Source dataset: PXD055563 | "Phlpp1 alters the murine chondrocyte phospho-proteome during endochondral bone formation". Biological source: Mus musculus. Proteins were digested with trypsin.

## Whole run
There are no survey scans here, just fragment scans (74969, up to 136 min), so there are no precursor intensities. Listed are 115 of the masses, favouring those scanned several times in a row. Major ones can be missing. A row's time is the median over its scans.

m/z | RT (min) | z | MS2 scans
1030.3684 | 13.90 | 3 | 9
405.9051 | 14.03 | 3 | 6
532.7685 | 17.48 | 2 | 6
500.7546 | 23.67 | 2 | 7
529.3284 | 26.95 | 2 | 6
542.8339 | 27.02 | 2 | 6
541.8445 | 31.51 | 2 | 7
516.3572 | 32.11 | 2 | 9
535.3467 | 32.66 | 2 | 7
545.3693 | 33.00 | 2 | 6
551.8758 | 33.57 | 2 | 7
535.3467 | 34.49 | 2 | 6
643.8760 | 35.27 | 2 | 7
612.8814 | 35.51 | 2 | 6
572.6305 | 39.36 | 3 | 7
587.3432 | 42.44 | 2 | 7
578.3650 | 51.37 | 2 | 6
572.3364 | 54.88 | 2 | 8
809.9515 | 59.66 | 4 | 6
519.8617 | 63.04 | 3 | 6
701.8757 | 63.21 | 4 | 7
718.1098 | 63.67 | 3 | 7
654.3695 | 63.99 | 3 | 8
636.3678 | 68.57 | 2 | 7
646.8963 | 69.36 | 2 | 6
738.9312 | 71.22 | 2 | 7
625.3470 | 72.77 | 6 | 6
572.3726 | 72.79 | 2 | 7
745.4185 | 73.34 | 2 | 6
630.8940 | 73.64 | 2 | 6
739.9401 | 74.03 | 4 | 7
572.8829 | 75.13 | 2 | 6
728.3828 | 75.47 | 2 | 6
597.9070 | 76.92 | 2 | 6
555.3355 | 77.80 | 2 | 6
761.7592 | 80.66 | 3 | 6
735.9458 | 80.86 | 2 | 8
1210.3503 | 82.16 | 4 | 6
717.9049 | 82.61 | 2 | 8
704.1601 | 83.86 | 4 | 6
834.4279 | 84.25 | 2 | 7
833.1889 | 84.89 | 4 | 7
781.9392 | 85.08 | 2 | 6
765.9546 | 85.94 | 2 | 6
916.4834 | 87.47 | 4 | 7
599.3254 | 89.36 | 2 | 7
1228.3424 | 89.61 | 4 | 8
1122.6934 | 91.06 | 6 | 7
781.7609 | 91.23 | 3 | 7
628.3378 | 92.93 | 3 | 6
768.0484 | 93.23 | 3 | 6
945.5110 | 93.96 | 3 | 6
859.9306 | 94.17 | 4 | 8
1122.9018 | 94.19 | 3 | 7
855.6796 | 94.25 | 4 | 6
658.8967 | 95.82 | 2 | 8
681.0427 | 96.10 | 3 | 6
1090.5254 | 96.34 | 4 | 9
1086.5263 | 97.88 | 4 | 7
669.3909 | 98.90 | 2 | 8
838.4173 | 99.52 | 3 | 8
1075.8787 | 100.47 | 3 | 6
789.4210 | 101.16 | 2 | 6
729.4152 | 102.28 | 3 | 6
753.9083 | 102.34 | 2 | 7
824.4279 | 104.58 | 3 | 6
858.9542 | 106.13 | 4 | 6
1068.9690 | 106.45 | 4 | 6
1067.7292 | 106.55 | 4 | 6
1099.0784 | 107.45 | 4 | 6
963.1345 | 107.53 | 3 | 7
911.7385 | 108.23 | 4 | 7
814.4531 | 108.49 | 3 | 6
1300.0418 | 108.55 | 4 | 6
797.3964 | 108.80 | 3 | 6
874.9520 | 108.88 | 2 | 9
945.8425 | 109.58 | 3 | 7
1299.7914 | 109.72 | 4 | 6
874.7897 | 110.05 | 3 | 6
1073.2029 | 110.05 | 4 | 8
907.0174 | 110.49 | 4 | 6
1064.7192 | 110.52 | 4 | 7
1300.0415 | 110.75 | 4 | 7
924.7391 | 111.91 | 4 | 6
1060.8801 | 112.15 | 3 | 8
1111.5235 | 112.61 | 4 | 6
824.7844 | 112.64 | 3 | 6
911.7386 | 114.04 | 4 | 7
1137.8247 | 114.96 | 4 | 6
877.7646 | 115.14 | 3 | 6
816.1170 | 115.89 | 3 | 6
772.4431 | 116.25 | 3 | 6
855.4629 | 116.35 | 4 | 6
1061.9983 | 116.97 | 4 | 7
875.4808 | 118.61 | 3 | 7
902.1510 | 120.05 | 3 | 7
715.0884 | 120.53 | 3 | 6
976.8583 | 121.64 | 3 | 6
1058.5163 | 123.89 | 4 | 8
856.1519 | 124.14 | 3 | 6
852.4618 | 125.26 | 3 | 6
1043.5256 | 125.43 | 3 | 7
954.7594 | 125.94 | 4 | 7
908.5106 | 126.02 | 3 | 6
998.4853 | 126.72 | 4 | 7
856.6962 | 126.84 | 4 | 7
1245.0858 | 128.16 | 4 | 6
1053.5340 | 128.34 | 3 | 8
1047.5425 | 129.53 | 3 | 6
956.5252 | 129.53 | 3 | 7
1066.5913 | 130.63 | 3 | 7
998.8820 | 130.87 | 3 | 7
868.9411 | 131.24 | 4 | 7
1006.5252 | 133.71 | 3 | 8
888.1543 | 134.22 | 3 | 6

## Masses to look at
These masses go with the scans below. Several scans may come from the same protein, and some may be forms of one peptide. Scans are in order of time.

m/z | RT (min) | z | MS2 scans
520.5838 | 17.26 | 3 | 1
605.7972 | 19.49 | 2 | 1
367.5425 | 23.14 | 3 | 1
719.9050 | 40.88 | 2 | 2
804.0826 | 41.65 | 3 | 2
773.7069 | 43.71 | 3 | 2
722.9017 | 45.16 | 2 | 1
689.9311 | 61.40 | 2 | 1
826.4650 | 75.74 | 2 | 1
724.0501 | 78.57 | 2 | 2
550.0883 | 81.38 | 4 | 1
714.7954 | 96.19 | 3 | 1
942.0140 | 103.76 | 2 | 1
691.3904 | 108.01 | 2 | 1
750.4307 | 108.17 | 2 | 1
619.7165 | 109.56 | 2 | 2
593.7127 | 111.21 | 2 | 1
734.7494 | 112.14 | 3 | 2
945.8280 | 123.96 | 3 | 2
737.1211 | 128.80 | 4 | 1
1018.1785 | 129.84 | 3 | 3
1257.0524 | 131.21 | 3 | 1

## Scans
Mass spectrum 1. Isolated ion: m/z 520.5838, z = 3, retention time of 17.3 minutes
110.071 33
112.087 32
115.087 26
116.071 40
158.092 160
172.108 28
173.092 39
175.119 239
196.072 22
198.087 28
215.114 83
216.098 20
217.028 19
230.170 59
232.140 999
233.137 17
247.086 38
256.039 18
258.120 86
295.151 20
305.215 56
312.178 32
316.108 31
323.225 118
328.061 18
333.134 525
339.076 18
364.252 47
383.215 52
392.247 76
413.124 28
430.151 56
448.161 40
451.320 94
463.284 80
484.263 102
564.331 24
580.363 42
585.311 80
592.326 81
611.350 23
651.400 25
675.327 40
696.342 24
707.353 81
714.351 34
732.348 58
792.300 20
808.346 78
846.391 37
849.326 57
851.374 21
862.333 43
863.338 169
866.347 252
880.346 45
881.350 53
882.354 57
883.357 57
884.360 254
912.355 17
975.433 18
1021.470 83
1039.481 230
Ranking:
  (+304.21)-Q(-17.03)GDSGNETTAHR (tentative, 45%)
  (+304.21)-QGDSGN(-17.03)ETTAHR (speculative, 25%)
Annotated peaks (best match): 110.07 (Imm-H) | 112.09 (Imm-R-NH3) | 158.09 (y_1-NH3) | 175.12 (y_1) | 295.15 (y_2-NH3) | 305.22 (intact tag) | 312.18 (y_2) | 383.22 (y_3) | 484.26 (y_4) | 585.31 (y_5) | 675.33 (b_4) | 696.34 (y_6-H2O) | 714.35 (y_6) | 732.35 (b_5) | 846.39 (b_6) | 975.43 (b_7)

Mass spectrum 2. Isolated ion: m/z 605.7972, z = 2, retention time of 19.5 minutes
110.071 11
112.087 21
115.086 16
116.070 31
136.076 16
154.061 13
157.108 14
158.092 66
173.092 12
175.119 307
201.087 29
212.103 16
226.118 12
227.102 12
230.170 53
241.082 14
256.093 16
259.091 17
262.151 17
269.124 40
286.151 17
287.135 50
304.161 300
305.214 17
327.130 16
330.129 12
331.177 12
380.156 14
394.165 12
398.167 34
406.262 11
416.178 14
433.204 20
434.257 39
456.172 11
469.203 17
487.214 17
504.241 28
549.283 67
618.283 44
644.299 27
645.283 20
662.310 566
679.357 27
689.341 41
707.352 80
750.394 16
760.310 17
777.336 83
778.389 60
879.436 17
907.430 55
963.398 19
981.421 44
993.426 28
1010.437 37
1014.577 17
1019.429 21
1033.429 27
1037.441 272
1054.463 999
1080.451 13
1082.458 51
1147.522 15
Ranking:
  (+304.21)-EDGTAEER (firm, 99%)
Annotated peaks: 112.09 (Imm-R-NH3) | 157.11 (y_1-H2O) | 158.09 (y_1-NH3) | 173.09 (int TA) | 175.12 (y_1) | 201.09 (int AE) | 241.08 (int EE-H2O) | 259.09 (int EE) | 286.15 (y_2-H2O) | 287.14 (y_2-NH3) | 304.16 (y_2) | 305.21 (intact tag) | 330.13 (int AEE) | 406.26 (a_1) | 416.18 (y_3-NH3) | 433.20 (y_3) | 434.26 (b_1) | 487.21 (y_4-NH3) | 504.24 (y_4) | 549.28 (b_2) | 644.30 (y_6-H2O) | 645.28 (y_6-NH3) | 662.31 (y_6) | 679.36 (a_4) | 689.34 (b_4-H2O) | 707.35 (b_4) | 750.39 (a_5) | 760.31 (y_7-NH3) | 777.34 (y_7) | 778.39 (b_5) | 879.44 (a_6) | 907.43 (b_6)

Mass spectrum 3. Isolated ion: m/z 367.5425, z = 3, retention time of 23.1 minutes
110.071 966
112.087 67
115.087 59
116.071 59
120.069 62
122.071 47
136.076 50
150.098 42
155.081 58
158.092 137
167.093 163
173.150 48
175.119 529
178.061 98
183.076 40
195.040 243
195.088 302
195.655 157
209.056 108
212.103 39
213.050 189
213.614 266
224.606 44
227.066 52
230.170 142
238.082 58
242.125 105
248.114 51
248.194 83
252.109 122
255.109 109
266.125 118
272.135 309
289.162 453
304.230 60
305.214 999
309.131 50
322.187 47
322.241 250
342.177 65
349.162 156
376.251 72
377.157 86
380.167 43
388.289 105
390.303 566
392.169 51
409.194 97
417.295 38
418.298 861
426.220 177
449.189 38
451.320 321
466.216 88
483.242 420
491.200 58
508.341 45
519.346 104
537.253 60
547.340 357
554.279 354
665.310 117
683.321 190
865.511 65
Ranking:
  (+304.21)-IEAGHNR (firm, 99%)
Annotated peaks: 110.07 (Imm-H) | 112.09 (Imm-R-NH3) | 158.09 (y_1-NH3) | 167.09 (int GH-CO) | 175.12 (y_1) | 195.09 (int GH) | 213.61 (y_3^2+) | 242.13 (y_4^2+) | 252.11 (int HN) | 266.13 (int AGH) | 272.14 (y_2-NH3) | 289.16 (y_2) | 305.21 (intact tag) | 309.13 (int GHN) | 380.17 (int AGHN) | 390.30 (a_1) | 409.19 (y_3-NH3) | 418.30 (b_1) | 426.22 (y_3) | 466.22 (y_4-NH3) | 483.24 (y_4) | 519.35 (a_2) | 537.25 (y_5-NH3) | 547.34 (b_2) | 554.28 (y_5) | 665.31 (y_6-H2O) | 683.32 (y_6)

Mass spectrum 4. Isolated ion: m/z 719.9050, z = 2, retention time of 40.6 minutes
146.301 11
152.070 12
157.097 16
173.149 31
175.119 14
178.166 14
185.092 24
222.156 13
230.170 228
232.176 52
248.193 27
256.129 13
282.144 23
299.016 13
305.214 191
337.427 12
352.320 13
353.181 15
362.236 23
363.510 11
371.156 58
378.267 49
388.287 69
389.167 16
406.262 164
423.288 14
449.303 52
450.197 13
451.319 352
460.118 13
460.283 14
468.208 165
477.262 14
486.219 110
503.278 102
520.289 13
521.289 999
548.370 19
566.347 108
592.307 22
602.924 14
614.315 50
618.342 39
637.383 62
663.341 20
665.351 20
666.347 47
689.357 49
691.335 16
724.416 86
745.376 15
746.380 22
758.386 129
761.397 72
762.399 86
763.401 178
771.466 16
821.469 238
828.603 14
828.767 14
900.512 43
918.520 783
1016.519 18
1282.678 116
Ranking:
  (+304.21)-TDPPSADK(+304.21) (firm, 99%)
Annotated peaks: 157.10 (int PS-CO) | 185.09 (int PS) | 256.13 (int PSA) | 282.14 (int PPS) | 305.21 (intact tag) | 353.18 (int PPSA) | 371.16 (int PSAD) | 378.27 (a_1) | 406.26 (b_1) | 451.32 (y_1) | 468.21 (int PPSAD) | 503.28 (b_2-H2O) | 521.29 (b_2) | 566.35 (y_2) | 618.34 (b_3) | 637.38 (y_3) | 724.42 (y_4) | 821.47 (y_5) | 900.51 (y_6-H2O) | 918.52 (y_6) | 1016.52 (y_7-NH3)

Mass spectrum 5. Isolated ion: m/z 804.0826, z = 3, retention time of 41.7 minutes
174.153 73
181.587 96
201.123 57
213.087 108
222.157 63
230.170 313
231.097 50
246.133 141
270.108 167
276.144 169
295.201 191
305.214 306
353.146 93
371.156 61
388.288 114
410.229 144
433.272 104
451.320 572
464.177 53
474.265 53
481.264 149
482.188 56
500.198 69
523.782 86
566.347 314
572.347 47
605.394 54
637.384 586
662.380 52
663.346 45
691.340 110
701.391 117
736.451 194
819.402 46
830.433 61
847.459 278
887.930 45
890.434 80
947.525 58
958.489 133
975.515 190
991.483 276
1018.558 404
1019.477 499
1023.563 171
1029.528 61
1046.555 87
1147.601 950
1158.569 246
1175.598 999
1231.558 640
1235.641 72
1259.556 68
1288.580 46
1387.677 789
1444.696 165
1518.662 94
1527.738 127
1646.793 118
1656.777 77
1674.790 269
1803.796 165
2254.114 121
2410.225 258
Ranking:
  (+304.21)-QREEQAEPDGTEVADK(+304.21) (firm, 99%)
Annotated peaks: 213.09 (int PD) | 231.10 (int TE) | 270.11 (int PDG) | 305.21 (intact tag) | 371.16 (int PDGT) | 433.27 (b_1) | 451.32 (y_1) | 500.20 (int PDGTE) | 523.78 (b_6^2+) | 566.35 (y_2) | 572.35 (b_2-NH3) | 637.38 (y_3) | 701.39 (b_3-NH3) | 736.45 (y_4) | 830.43 (b_4-NH3) | 847.46 (b_4) | 947.53 (a_5) | 958.49 (b_5-NH3) | 975.52 (b_5) | 1018.56 (a_6) | 1023.56 (y_7) | 1029.53 (b_6-NH3) | 1046.56 (b_6) | 1147.60 (a_7) | 1158.57 (b_7-NH3) | 1175.60 (b_7) | 1235.64 (y_9) | 1387.68 (b_9) | 1444.70 (b_10) | 1527.74 (b_11-H2O) | 1646.79 (a_12) | 1656.78 (b_12-H2O) | 1674.79 (b_12) | 2410.23 (prec)

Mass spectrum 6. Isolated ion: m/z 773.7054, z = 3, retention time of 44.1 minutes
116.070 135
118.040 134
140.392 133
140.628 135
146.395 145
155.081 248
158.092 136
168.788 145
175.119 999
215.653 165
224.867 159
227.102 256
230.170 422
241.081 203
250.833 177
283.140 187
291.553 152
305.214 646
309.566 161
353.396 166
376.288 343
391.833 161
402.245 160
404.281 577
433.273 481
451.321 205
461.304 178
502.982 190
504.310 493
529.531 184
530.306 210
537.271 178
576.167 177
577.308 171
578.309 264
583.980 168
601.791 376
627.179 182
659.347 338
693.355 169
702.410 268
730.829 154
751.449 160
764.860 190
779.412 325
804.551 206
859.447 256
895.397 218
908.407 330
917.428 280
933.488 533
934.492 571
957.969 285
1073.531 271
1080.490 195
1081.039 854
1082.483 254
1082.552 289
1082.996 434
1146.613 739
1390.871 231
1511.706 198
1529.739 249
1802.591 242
Ranking:
  (+304.21)-QAPEEEEEREEEQLNR (firm, 99%)
Annotated peaks: 158.09 (y_1-NH3) | 175.12 (y_1) | 305.21 (intact tag) | 402.25 (y_3) | 433.27 (b_1) | 504.31 (b_2) | 530.31 (y_4) | 537.27 (y_8^2+) | 601.79 (y_9^2+) | 659.35 (y_5) | 730.83 (y_11^2+) | 859.45 (b_5) | 895.40 (b_12^2+) | 908.41 (y_14^2+) | 917.43 (y_7) | 1073.53 (y_8)

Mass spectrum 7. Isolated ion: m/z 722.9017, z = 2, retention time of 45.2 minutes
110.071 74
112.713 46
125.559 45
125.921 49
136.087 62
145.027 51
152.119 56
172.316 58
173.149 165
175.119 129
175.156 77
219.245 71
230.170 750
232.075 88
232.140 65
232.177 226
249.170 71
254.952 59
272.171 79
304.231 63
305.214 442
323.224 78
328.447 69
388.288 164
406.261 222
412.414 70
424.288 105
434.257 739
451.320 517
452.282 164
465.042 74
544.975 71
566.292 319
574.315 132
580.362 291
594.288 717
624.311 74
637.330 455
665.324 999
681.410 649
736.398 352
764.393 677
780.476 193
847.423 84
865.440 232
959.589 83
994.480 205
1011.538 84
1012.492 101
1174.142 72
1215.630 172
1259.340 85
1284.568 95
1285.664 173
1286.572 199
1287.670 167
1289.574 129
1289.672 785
Ranking:
  (+304.21)-EC(+57.02)AVTEK(+304.21) (firm, 99%)
Annotated peaks: 232.08 (int C(+57.02)A) | 305.21 (intact tag) | 406.26 (a_1) | 434.26 (b_1) | 451.32 (y_1) | 566.29 (a_2) | 580.36 (y_2) | 594.29 (b_2) | 637.33 (a_3) | 665.32 (b_3) | 681.41 (y_3) | 736.40 (a_4) | 764.39 (b_4) | 780.48 (y_4) | 847.42 (b_5-H2O) | 865.44 (b_5) | 994.48 (b_6) | 1011.54 (y_6)

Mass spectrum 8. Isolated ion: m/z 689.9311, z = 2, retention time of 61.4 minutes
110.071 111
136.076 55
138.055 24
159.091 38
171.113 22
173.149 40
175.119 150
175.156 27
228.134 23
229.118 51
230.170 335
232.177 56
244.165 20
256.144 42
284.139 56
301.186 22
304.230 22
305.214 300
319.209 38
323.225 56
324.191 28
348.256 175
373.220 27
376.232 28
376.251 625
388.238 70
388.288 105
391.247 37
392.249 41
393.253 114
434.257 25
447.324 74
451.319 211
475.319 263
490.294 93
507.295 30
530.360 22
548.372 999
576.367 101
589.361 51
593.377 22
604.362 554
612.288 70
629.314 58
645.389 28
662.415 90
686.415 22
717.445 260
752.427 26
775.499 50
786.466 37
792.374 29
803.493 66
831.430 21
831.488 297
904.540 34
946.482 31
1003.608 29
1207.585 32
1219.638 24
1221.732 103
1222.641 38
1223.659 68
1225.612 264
Ranking:
  (+304.21)-AVELNPK(+304.21) (firm, 99%)
Annotated peaks: 228.13 (int LN) | 229.12 (int VE) | 305.21 (intact tag) | 348.26 (a_1) | 376.25 (b_1) | 447.32 (a_2) | 451.32 (y_1) | 475.32 (b_2) | 530.36 (y_2-H2O) | 548.37 (y_2) | 576.37 (a_3) | 604.36 (b_3) | 645.39 (y_3-NH3) | 662.42 (y_3) | 717.45 (b_4) | 775.50 (y_4) | 803.49 (a_5) | 831.49 (b_5) | 904.54 (y_5) | 1003.61 (y_6)

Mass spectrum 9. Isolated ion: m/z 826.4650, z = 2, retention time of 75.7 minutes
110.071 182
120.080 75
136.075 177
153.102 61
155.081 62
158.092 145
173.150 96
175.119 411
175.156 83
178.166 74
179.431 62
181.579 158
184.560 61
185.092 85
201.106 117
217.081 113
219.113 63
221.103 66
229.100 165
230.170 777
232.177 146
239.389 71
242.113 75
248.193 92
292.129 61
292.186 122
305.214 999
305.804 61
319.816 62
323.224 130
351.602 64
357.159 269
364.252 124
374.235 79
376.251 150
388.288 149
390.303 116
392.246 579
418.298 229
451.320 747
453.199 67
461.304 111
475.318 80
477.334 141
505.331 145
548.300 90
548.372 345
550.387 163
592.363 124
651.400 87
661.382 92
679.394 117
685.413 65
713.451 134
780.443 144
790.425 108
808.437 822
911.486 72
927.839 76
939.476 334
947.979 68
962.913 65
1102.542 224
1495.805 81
Ranking:
  (+304.21)-SLSSEMYVK(+304.21) (firm, 99%)
Annotated peaks: 136.08 (Imm-Y) | 305.21 (intact tag) | 364.25 (a_1) | 392.25 (b_1) | 451.32 (y_1) | 477.33 (a_2) | 505.33 (b_2) | 550.39 (y_2) | 592.36 (b_3) | 651.40 (a_4) | 661.38 (b_4-H2O) | 679.39 (b_4) | 713.45 (y_3) | 780.44 (a_5) | 790.43 (b_5-H2O) | 808.44 (b_5) | 911.49 (a_6) | 939.48 (b_6) | 1102.54 (b_7)

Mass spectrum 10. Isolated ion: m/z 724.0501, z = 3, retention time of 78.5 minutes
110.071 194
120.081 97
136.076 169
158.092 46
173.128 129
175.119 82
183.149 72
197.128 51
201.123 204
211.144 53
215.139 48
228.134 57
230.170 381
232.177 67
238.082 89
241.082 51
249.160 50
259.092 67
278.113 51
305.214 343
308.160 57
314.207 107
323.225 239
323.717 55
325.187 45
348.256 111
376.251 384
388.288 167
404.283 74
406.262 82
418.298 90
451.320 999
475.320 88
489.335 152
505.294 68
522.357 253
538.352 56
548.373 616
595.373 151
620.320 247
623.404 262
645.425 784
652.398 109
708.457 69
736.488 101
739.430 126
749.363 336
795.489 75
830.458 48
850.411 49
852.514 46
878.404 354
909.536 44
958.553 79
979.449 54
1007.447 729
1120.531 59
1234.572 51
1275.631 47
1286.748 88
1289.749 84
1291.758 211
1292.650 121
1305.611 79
Ranking:
  (+304.21)-AEDEEEINAELTAK(+304.21) (firm, 99%)
Annotated peaks: 305.21 (intact tag) | 348.26 (a_1) | 376.25 (b_1) | 451.32 (y_1) | 505.29 (b_2) | 522.36 (y_2) | 620.32 (b_3) | 623.40 (y_3) | 736.49 (y_4) | 749.36 (b_4) | 850.41 (a_5) | 878.40 (b_5) | 979.45 (a_6) | 1007.45 (b_6) | 1120.53 (b_7) | 1234.57 (b_8) | 1305.61 (b_9)
Probably mixed in: (+304.21)-ALYSLGSK(+304.21)/2 at m/z 723.94, with 489.34 (b_2) | 538.35 (y_2) | 595.37 (y_3) | 652.40 (b_3) | 708.46 (y_4) | 739.43 (b_4) | 795.49 (y_5) | 852.51 (b_5) | 909.54 (b_6) | 958.55 (y_6)

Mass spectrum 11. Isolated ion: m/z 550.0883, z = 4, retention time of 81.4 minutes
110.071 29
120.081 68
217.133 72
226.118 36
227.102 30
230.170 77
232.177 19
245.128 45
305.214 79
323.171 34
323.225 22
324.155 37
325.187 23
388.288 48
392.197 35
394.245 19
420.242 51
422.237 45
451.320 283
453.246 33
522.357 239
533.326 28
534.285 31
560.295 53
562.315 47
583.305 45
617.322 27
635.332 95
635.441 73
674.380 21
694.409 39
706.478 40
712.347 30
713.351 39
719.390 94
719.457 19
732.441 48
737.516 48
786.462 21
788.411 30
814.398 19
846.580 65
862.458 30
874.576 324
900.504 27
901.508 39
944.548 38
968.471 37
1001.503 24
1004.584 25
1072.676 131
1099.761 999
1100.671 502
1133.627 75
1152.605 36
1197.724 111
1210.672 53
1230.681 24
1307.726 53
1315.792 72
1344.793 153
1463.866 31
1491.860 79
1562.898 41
Ranking:
  (+304.21)-K(+304.21)HPEPFFALAK(+304.21) (firm, 99%)
Annotated peaks: 110.07 (Imm-H) | 120.08 (Imm-F) | 305.21 (intact tag) | 324.16 (int PEP) | 392.20 (int PFF) | 451.32 (y_1) | 522.36 (y_2) | 635.44 (y_3) | 706.48 (y_4) | 737.52 (b_1) | 846.58 (a_2) | 874.58 (b_2) | 1072.68 (a_4) | 1100.67 (b_4) | 1197.72 (b_5) | 1344.79 (b_6) | 1463.87 (a_7) | 1491.86 (b_7) | 1562.90 (b_8)
Probably mixed in: (+304.21)-DNTINLIHTFR/3 at m/z 549.98, with 534.29 (b_2) | 560.30 (y_4) | 635.33 (b_3) | 786.46 (y_6) | 862.46 (b_5) | 900.50 (y_7)

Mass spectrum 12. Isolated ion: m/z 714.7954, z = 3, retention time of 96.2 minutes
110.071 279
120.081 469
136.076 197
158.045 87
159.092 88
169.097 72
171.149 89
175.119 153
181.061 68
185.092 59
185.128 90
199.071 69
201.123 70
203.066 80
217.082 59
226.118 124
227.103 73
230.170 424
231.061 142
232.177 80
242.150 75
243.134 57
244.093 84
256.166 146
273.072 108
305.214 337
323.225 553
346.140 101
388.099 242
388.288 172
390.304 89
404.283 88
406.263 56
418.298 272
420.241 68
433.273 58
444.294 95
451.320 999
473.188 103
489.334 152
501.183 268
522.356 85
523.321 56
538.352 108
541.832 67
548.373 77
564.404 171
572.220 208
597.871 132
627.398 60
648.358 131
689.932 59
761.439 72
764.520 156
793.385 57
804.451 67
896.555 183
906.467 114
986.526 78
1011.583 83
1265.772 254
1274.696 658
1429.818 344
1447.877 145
Ranking:
  (+304.21)-K(+304.21)EQSLALSILK(+304.21) (fair, 70%)
Annotated peaks: 305.21 (intact tag) | 451.32 (y_1) | 522.36 (y_7-H2O^2+) | 564.40 (y_2) | 597.87 (b_5^2+) | 689.93 (b_7^2+) | 764.52 (y_4) | 1265.77 (b_6) | 1447.88 (b_8-H2O)

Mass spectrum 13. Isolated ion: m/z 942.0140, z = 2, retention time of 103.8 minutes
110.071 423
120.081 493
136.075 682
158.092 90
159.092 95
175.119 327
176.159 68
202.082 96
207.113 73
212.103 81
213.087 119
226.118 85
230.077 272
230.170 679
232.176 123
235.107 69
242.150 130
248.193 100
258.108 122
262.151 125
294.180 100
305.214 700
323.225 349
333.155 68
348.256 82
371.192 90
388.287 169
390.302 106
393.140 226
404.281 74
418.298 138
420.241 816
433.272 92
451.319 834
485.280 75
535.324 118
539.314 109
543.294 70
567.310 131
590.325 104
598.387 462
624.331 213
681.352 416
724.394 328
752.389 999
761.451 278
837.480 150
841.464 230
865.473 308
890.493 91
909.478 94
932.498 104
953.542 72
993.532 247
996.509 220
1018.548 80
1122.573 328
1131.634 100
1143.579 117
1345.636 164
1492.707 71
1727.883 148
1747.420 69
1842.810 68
Ranking:
  (+304.21)-DFGGAIQEYFK(+304.21) (firm, 99%)
Annotated peaks: 120.08 (Imm-F) | 136.08 (Imm-Y) | 242.15 (int IQ) | 258.11 (int QE) | 305.21 (intact tag) | 333.16 (int FGGA) | 371.19 (int IQE) | 420.24 (b_1) | 451.32 (y_1) | 539.31 (a_2) | 567.31 (b_2) | 598.39 (y_2) | 624.33 (b_3) | 681.35 (b_4) | 724.39 (a_5) | 752.39 (b_5) | 761.45 (y_3) | 837.48 (a_6) | 865.47 (b_6) | 890.49 (y_4) | 993.53 (b_7) | 1018.55 (y_5) | 1122.57 (b_8) | 1131.63 (y_6)

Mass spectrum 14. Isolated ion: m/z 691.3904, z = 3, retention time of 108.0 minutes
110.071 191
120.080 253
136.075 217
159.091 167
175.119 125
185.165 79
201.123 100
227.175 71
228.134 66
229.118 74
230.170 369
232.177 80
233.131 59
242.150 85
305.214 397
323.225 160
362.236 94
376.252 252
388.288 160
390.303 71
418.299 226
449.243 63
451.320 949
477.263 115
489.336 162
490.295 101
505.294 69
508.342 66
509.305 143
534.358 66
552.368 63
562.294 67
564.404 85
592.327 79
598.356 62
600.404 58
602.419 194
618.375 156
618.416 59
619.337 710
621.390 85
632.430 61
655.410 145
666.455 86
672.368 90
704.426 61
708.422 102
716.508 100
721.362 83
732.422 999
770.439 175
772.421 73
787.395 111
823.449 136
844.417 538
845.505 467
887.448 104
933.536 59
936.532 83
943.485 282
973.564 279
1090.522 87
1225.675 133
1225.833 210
Ranking:
  (+304.21)-ANELLQVIDSSM(+15.99)K(+304.21) (firm, 99%)
Annotated peaks: 305.21 (intact tag) | 376.25 (b_1) | 451.32 (y_1) | 490.30 (b_2) | 534.36 (y_2-CH4SO) | 598.36 (y_2) | 619.34 (b_3) | 621.39 (y_3-CH4SO) | 704.43 (a_4) | 708.42 (y_4-CH4SO) | 732.42 (b_4) | 772.42 (y_4) | 823.45 (y_5-CH4SO) | 845.51 (b_5) | 887.45 (y_5) | 936.53 (y_6-CH4SO) | 973.56 (b_6)

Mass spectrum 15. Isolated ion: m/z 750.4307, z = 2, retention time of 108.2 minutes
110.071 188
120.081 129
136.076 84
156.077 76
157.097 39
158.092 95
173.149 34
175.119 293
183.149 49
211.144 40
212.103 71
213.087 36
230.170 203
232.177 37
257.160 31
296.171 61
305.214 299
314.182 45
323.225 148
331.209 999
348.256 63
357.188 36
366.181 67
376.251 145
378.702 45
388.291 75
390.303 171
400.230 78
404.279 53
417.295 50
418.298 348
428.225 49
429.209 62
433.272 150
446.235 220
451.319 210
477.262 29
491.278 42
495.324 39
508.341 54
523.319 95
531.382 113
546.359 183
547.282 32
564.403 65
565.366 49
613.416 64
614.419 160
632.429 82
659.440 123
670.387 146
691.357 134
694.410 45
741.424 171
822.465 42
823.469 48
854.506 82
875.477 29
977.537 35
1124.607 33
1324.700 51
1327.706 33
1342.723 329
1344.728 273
Ranking:
  (+304.21)-AFFALVTN(+0.98)GVR (firm, 99%)
Annotated peaks: 120.08 (Imm-F) | 158.09 (y_1-NH3) | 175.12 (y_1) | 257.16 (y_2-NH3) | 305.21 (intact tag) | 314.18 (y_3-NH3) | 331.21 (y_3) | 348.26 (a_1) | 366.18 (int FFA) | 376.25 (b_1) | 428.23 (y_4-H2O) | 429.21 (y_4-NH3) | 446.24 (y_4) | 495.32 (a_2) | 523.32 (b_2) | 547.28 (y_5) | 670.39 (b_3) | 741.42 (b_4) | 854.51 (b_5) | 977.54 (y_9) | 1124.61 (y_10)

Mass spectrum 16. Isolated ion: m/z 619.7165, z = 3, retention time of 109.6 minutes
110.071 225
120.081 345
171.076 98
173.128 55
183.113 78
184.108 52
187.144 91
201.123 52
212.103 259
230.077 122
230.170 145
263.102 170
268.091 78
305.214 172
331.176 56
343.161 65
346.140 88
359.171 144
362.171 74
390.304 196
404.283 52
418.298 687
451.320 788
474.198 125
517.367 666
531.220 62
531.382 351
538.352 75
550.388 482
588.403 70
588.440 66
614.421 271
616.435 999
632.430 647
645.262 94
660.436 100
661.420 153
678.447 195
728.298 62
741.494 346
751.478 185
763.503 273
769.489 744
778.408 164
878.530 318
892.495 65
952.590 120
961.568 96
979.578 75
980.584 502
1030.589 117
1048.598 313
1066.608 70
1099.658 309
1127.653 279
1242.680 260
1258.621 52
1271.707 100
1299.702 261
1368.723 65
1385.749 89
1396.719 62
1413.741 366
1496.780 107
Ranking:
  (+304.21)-LVVFDTSLQVK(+304.21) (firm, 99%)
Annotated peaks: 120.08 (Imm-F) | 173.13 (int SL-CO) | 183.11 (int SL-H2O) | 201.12 (int SL) | 263.10 (int FD) | 305.21 (intact tag) | 362.17 (int VFD) | 390.30 (a_1) | 418.30 (b_1) | 451.32 (y_1) | 517.37 (b_2) | 550.39 (y_2) | 588.44 (a_3) | 616.44 (b_3) | 660.44 (y_3-H2O) | 661.42 (y_3-NH3) | 678.45 (y_3) | 763.50 (b_4) | 878.53 (b_5) | 961.57 (b_6-H2O) | 979.58 (b_6) | 1048.60 (b_7-H2O) | 1066.61 (b_7)

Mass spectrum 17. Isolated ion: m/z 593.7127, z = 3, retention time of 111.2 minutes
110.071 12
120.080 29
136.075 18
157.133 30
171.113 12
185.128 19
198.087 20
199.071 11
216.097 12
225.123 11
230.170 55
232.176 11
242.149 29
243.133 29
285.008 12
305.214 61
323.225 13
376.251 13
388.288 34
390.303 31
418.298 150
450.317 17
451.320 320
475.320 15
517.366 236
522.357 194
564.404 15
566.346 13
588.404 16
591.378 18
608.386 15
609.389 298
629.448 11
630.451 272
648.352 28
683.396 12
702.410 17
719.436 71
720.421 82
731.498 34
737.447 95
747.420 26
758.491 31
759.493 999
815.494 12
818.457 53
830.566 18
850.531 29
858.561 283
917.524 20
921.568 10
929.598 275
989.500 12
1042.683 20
Ranking:
  (+304.21)-IVLEVALQSAK(+304.21) (firm, 99%)
Annotated peaks: 157.13 (int AL-CO) | 171.11 (int VA) | 185.13 (int AL) | 198.09 (int QS-H2O) | 216.10 (int QS) | 225.12 (int LE-H2O) | 242.15 (int LQ) | 243.13 (int LE) | 305.21 (intact tag) | 390.30 (a_1) | 418.30 (b_1) | 451.32 (y_1) | 517.37 (b_2) | 522.36 (y_2) | 591.38 (y_3-H2O) | 609.39 (y_3) | 630.45 (b_3) | 719.44 (y_4-H2O) | 720.42 (y_4-NH3) | 731.50 (a_4) | 737.45 (y_4) | 759.49 (b_4) | 830.57 (a_5) | 850.53 (y_5) | 858.56 (b_5) | 921.57 (y_6) | 929.60 (b_6) | 1042.68 (b_7)

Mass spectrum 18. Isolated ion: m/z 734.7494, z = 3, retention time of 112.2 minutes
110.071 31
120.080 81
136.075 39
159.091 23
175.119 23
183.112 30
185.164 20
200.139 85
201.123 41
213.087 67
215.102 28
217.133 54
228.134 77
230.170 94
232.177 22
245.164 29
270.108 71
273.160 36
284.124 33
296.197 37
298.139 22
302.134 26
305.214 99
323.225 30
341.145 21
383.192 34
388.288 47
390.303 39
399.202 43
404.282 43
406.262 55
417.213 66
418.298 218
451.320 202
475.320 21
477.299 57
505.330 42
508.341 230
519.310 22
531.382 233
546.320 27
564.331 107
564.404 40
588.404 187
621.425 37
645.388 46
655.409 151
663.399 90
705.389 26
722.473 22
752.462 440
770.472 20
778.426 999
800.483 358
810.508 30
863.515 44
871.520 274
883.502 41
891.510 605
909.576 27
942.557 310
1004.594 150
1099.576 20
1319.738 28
Ranking:
  (+304.21)-TASVDIIVTDMPFGK(+304.21) (firm, 99%)
Annotated peaks: 120.08 (Imm-F) | 183.11 (int VT-H2O) | 201.12 (int VT) | 215.10 (int VD) | 284.12 (int SVD-H2O) | 302.13 (int SVD) | 305.21 (intact tag) | 406.26 (b_1) | 451.32 (y_1) | 477.30 (b_2) | 508.34 (y_2) | 546.32 (b_3-H2O) | 564.33 (b_3) | 645.39 (b_4-H2O) | 655.41 (y_3) | 663.40 (b_4) | 752.46 (y_4) | 778.43 (b_5) | 863.52 (a_6) | 883.50 (y_5) | 891.51 (b_6) | 1004.59 (b_7) | 1099.58 (y_7) | 1319.74 (b_10)

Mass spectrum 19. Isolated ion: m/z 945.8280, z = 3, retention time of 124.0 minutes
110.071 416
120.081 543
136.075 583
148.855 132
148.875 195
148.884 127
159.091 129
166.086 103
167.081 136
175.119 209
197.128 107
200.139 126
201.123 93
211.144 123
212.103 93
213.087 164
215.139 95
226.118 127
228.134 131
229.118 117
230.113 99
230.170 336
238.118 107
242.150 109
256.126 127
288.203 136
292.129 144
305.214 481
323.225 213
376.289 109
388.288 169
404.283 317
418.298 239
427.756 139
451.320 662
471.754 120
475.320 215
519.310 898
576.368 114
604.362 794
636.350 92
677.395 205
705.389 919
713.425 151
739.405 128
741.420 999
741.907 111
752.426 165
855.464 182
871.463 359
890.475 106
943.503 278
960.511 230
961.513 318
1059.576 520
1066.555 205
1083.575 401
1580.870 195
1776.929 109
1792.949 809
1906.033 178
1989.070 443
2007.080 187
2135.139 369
Ranking:
  (+304.21)-GLEHLLDENRVPDLTQMYQLF (firm, 98%)
Annotated peaks: 110.07 (Imm-H) | 120.08 (Imm-F) | 136.08 (Imm-Y) | 166.09 (y_1) | 305.21 (intact tag) | 427.76 (b_5^2+) | 475.32 (b_2) | 576.37 (a_3) | 604.36 (b_3) | 713.43 (a_4) | 741.42 (b_4) | 1580.87 (b_11) | 1792.95 (b_13) | 1906.03 (b_14) | 1989.07 (b_15-H2O) | 2007.08 (b_15) | 2135.14 (b_16)

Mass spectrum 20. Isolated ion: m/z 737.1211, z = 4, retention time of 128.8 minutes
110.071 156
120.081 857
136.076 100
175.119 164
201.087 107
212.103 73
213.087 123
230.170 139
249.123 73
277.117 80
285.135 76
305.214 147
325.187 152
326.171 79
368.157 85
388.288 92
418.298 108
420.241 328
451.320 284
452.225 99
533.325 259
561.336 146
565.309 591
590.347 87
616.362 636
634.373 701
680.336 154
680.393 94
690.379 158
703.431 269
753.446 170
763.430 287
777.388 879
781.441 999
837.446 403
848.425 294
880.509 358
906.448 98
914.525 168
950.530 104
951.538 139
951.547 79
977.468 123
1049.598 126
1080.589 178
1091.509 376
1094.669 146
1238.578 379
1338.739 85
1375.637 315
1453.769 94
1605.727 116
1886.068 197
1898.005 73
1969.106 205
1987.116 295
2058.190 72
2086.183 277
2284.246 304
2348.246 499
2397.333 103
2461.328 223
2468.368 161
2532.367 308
Ranking:
  (+304.21)-DITFVAEFLTEHFNEAPDLYNR (firm, 99%)
Annotated peaks: 110.07 (Imm-H) | 120.08 (Imm-F) | 136.08 (Imm-Y) | 175.12 (y_1) | 201.09 (int AE) | 213.09 (int PD) | 249.12 (int TF) | 277.12 (int EF) | 285.14 (int HF) | 305.21 (intact tag) | 326.17 (int PDL) | 368.16 (int TEH) | 420.24 (b_1) | 452.23 (y_3) | 533.33 (b_2) | 565.31 (y_4) | 616.36 (b_3-H2O) | 634.37 (b_3) | 680.34 (y_5) | 753.45 (a_4) | 763.43 (b_4-H2O) | 777.39 (y_6) | 781.44 (b_4) | 848.43 (y_7) | 880.51 (b_5) | 951.55 (b_6) | 977.47 (y_8) | 1080.59 (b_7) | 1091.51 (y_9) | 1238.58 (y_10) | 1375.64 (y_11) | 1605.73 (y_13)

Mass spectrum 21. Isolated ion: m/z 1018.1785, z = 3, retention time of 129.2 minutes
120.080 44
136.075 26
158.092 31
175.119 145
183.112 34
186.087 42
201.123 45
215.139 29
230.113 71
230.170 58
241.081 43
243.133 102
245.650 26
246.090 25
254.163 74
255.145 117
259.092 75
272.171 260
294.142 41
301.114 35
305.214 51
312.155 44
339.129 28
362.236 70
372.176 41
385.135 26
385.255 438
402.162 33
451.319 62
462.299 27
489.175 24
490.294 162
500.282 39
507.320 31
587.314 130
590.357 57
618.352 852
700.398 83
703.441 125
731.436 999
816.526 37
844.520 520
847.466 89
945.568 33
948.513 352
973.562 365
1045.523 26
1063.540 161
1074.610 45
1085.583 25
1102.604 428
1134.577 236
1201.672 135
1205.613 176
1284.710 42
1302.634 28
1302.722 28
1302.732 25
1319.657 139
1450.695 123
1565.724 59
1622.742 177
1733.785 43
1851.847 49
Ranking:
  (+304.21)-GQQLLEEVTQGDMNAADTFLSDLPR (firm, 99%)
Annotated peaks: 120.08 (Imm-F) | 158.09 (y_1-NH3) | 175.12 (y_1) | 183.11 (int VT-H2O) | 186.09 (int QG) | 201.12 (int VT) | 215.14 (int LE-CO) | 230.11 (int TQ) | 241.08 (int EE-H2O) | 243.13 (int LE) | 246.09 (int MN) | 255.15 (y_2-NH3) | 259.09 (int EE) | 272.17 (y_2) | 301.11 (int QGD) | 305.21 (intact tag) | 362.24 (b_1) | 372.18 (int LEE) | 385.26 (y_3) | 402.16 (int TQGD) | 462.30 (a_2) | 490.29 (b_2) | 500.28 (y_4) | 587.31 (y_5) | 590.36 (a_3) | 618.35 (b_3) | 700.40 (y_6) | 703.44 (a_4) | 731.44 (b_4) | 816.53 (a_5) | 844.52 (b_5) | 847.47 (y_7) | 945.57 (a_6) | 948.51 (y_8) | 973.56 (b_6) | 1045.52 (y_9-H2O) | 1063.54 (y_9) | 1074.61 (a_7) | 1085.58 (b_7-NH3) | 1102.60 (b_7) | 1134.58 (y_10) | 1201.67 (b_8) | 1205.61 (y_11) | 1284.71 (b_9-H2O) | 1302.63 (y_12-NH3) | 1302.72 (b_9) | 1319.66 (y_12) | 1450.70 (y_13) | 1565.72 (y_14) | 1622.74 (y_15) | 1733.79 (y_16-NH3) | 1851.85 (y_17)

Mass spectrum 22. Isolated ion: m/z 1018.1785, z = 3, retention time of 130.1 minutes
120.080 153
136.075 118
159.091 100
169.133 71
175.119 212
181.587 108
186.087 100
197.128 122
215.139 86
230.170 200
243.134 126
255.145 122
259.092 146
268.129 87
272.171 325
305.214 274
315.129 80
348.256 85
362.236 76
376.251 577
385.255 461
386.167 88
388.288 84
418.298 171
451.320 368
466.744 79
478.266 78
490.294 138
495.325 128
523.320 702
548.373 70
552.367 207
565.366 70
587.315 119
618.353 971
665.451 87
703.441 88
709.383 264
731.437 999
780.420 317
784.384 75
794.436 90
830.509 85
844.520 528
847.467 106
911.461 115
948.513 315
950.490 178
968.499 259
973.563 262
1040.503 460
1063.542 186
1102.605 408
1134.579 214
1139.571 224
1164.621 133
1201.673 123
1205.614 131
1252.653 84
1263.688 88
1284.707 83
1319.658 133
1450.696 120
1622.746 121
The same precursor as scan 21. Recurring here: scan 21's y_7, y_8, y_9, y_10, y_11, y_12, y_13 and y_15.
Ranking:
  (+304.21)-GQQLLEEVTQGDMNAADTFLSDLPR (firm, 99%)
Annotated peaks: 120.08 (Imm-F) | 175.12 (y_1) | 186.09 (int QG) | 215.14 (int LE-CO) | 243.13 (int LE) | 255.15 (y_2-NH3) | 259.09 (int EE) | 272.17 (y_2) | 305.21 (intact tag) | 362.24 (b_1) | 385.26 (y_3) | 490.29 (b_2) | 587.32 (y_5) | 618.35 (b_3) | 703.44 (a_4) | 731.44 (b_4) | 844.52 (b_5) | 847.47 (y_7) | 948.51 (y_8) | 973.56 (b_6) | 1063.54 (y_9) | 1102.61 (b_7) | 1134.58 (y_10) | 1201.67 (b_8) | 1205.61 (y_11) | 1284.71 (b_9-H2O) | 1319.66 (y_12) | 1450.70 (y_13) | 1622.75 (y_15)

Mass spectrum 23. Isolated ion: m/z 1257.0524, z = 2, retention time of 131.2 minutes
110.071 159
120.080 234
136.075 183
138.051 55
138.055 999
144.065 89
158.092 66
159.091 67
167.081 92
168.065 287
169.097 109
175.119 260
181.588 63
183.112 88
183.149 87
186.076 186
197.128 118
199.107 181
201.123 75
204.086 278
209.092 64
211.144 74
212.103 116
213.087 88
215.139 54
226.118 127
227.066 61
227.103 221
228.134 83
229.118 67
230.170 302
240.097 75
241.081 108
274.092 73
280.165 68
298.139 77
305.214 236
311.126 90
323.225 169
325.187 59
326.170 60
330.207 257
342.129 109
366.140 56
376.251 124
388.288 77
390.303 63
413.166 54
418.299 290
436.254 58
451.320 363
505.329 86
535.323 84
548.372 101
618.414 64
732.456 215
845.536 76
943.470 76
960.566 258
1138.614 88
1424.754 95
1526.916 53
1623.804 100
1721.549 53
Ranking: unidentified

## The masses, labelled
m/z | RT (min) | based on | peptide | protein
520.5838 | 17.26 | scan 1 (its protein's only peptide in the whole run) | (+304.21)-Q(-17.03)GDSGNETTAHR (only a guess) | Cmtm3, if the peptide is right (rests on one peptide)
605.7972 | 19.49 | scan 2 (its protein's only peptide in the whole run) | (+304.21)-EDGTAEER | Pigk (rests on one peptide)
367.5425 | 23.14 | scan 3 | (+304.21)-IEAGHNR | Golga3
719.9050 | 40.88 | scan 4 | (+304.21)-TDPPSADK(+304.21) | Grpel1
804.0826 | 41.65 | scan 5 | (+304.21)-QREEQAEPDGTEVADK(+304.21) | Myh8 (or a close relative)
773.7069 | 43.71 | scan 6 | (+304.21)-QAPEEEEEREEEQLNR | Ftsj3
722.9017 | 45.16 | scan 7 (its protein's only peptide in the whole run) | (+304.21)-EC(+57.02)AVTEK(+304.21) | Fstl1 (rests on one peptide)
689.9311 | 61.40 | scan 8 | (+304.21)-AVELNPK(+304.21) | Tomm70
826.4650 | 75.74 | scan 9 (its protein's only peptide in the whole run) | (+304.21)-SLSSEMYVK(+304.21) | F5 (rests on one peptide)
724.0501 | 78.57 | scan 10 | (+304.21)-AEDEEEINAELTAK(+304.21) | Myh8 (or a close relative)
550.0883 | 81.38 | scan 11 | (+304.21)-K(+304.21)HPEPFFALAK(+304.21) | Sirt2
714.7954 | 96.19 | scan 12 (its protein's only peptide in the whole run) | (+304.21)-K(+304.21)EQSLALSILK(+304.21) (uncertain) | Atm, if the peptide is right (rests on one peptide)
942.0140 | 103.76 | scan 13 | (+304.21)-DFGGAIQEYFK(+304.21) | Thumpd3
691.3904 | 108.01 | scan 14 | (+304.21)-ANELLQVIDSSM(+15.99)K(+304.21) | Anapc4
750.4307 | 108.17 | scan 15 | (+304.21)-AFFALVTN(+0.98)GVR | Prkag1
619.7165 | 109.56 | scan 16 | (+304.21)-LVVFDTSLQVK(+304.21) | Prkag1
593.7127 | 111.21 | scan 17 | (+304.21)-IVLEVALQSAK(+304.21) | Golga3
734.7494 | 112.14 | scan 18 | (+304.21)-TASVDIIVTDMPFGK(+304.21) | Thumpd3
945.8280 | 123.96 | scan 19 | (+304.21)-GLEHLLDENRVPDLTQMYQLF | Cul4a
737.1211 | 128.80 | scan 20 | (+304.21)-DITFVAEFLTEHFNEAPDLYNR | Anapc4
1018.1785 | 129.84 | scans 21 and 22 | (+304.21)-GQQLLEEVTQGDMNAADTFLSDLPR | Ftsj3
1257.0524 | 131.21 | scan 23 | unassigned | -

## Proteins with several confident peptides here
- Scans 3 and 17: 2 peptides of Golgin subfamily A member 3 (Golga3, P55937). These scans cover residues 772-782 and 1196-1202 of its 1487 residues.
- Scans 5 and 10: 2 peptides of Myosin-8 (Myh8, P13542). These scans cover residues 371-386 and 929-942 of its 1937 residues. Each could also come from a close relative.
- Scans 6, 21 and 22: 2 peptides of pre-rRNA 2'-O-ribose RNA methyltransferase FTSJ3 (Ftsj3, Q9DBE9). These scans cover residues 353-368 and 426-450 of its 838 residues.
- Scans 13 and 18: 2 peptides of tRNA (guanine(6)-N(2))-methyltransferase THUMP3 (Thumpd3, P97770). These scans cover residues 250-260 and 399-413 of its 505 residues.
- Scans 14 and 20: 2 peptides of Anaphase-promoting complex subunit 4 (Anapc4, Q91W96). These scans cover residues 400-412 and 444-465 of its 807 residues.
- Scans 15 and 16: 2 peptides of 5'-AMP-activated protein kinase subunit gamma-1 (Prkag1, O54950). These scans cover residues 47-57 and 59-69 of its 330 residues.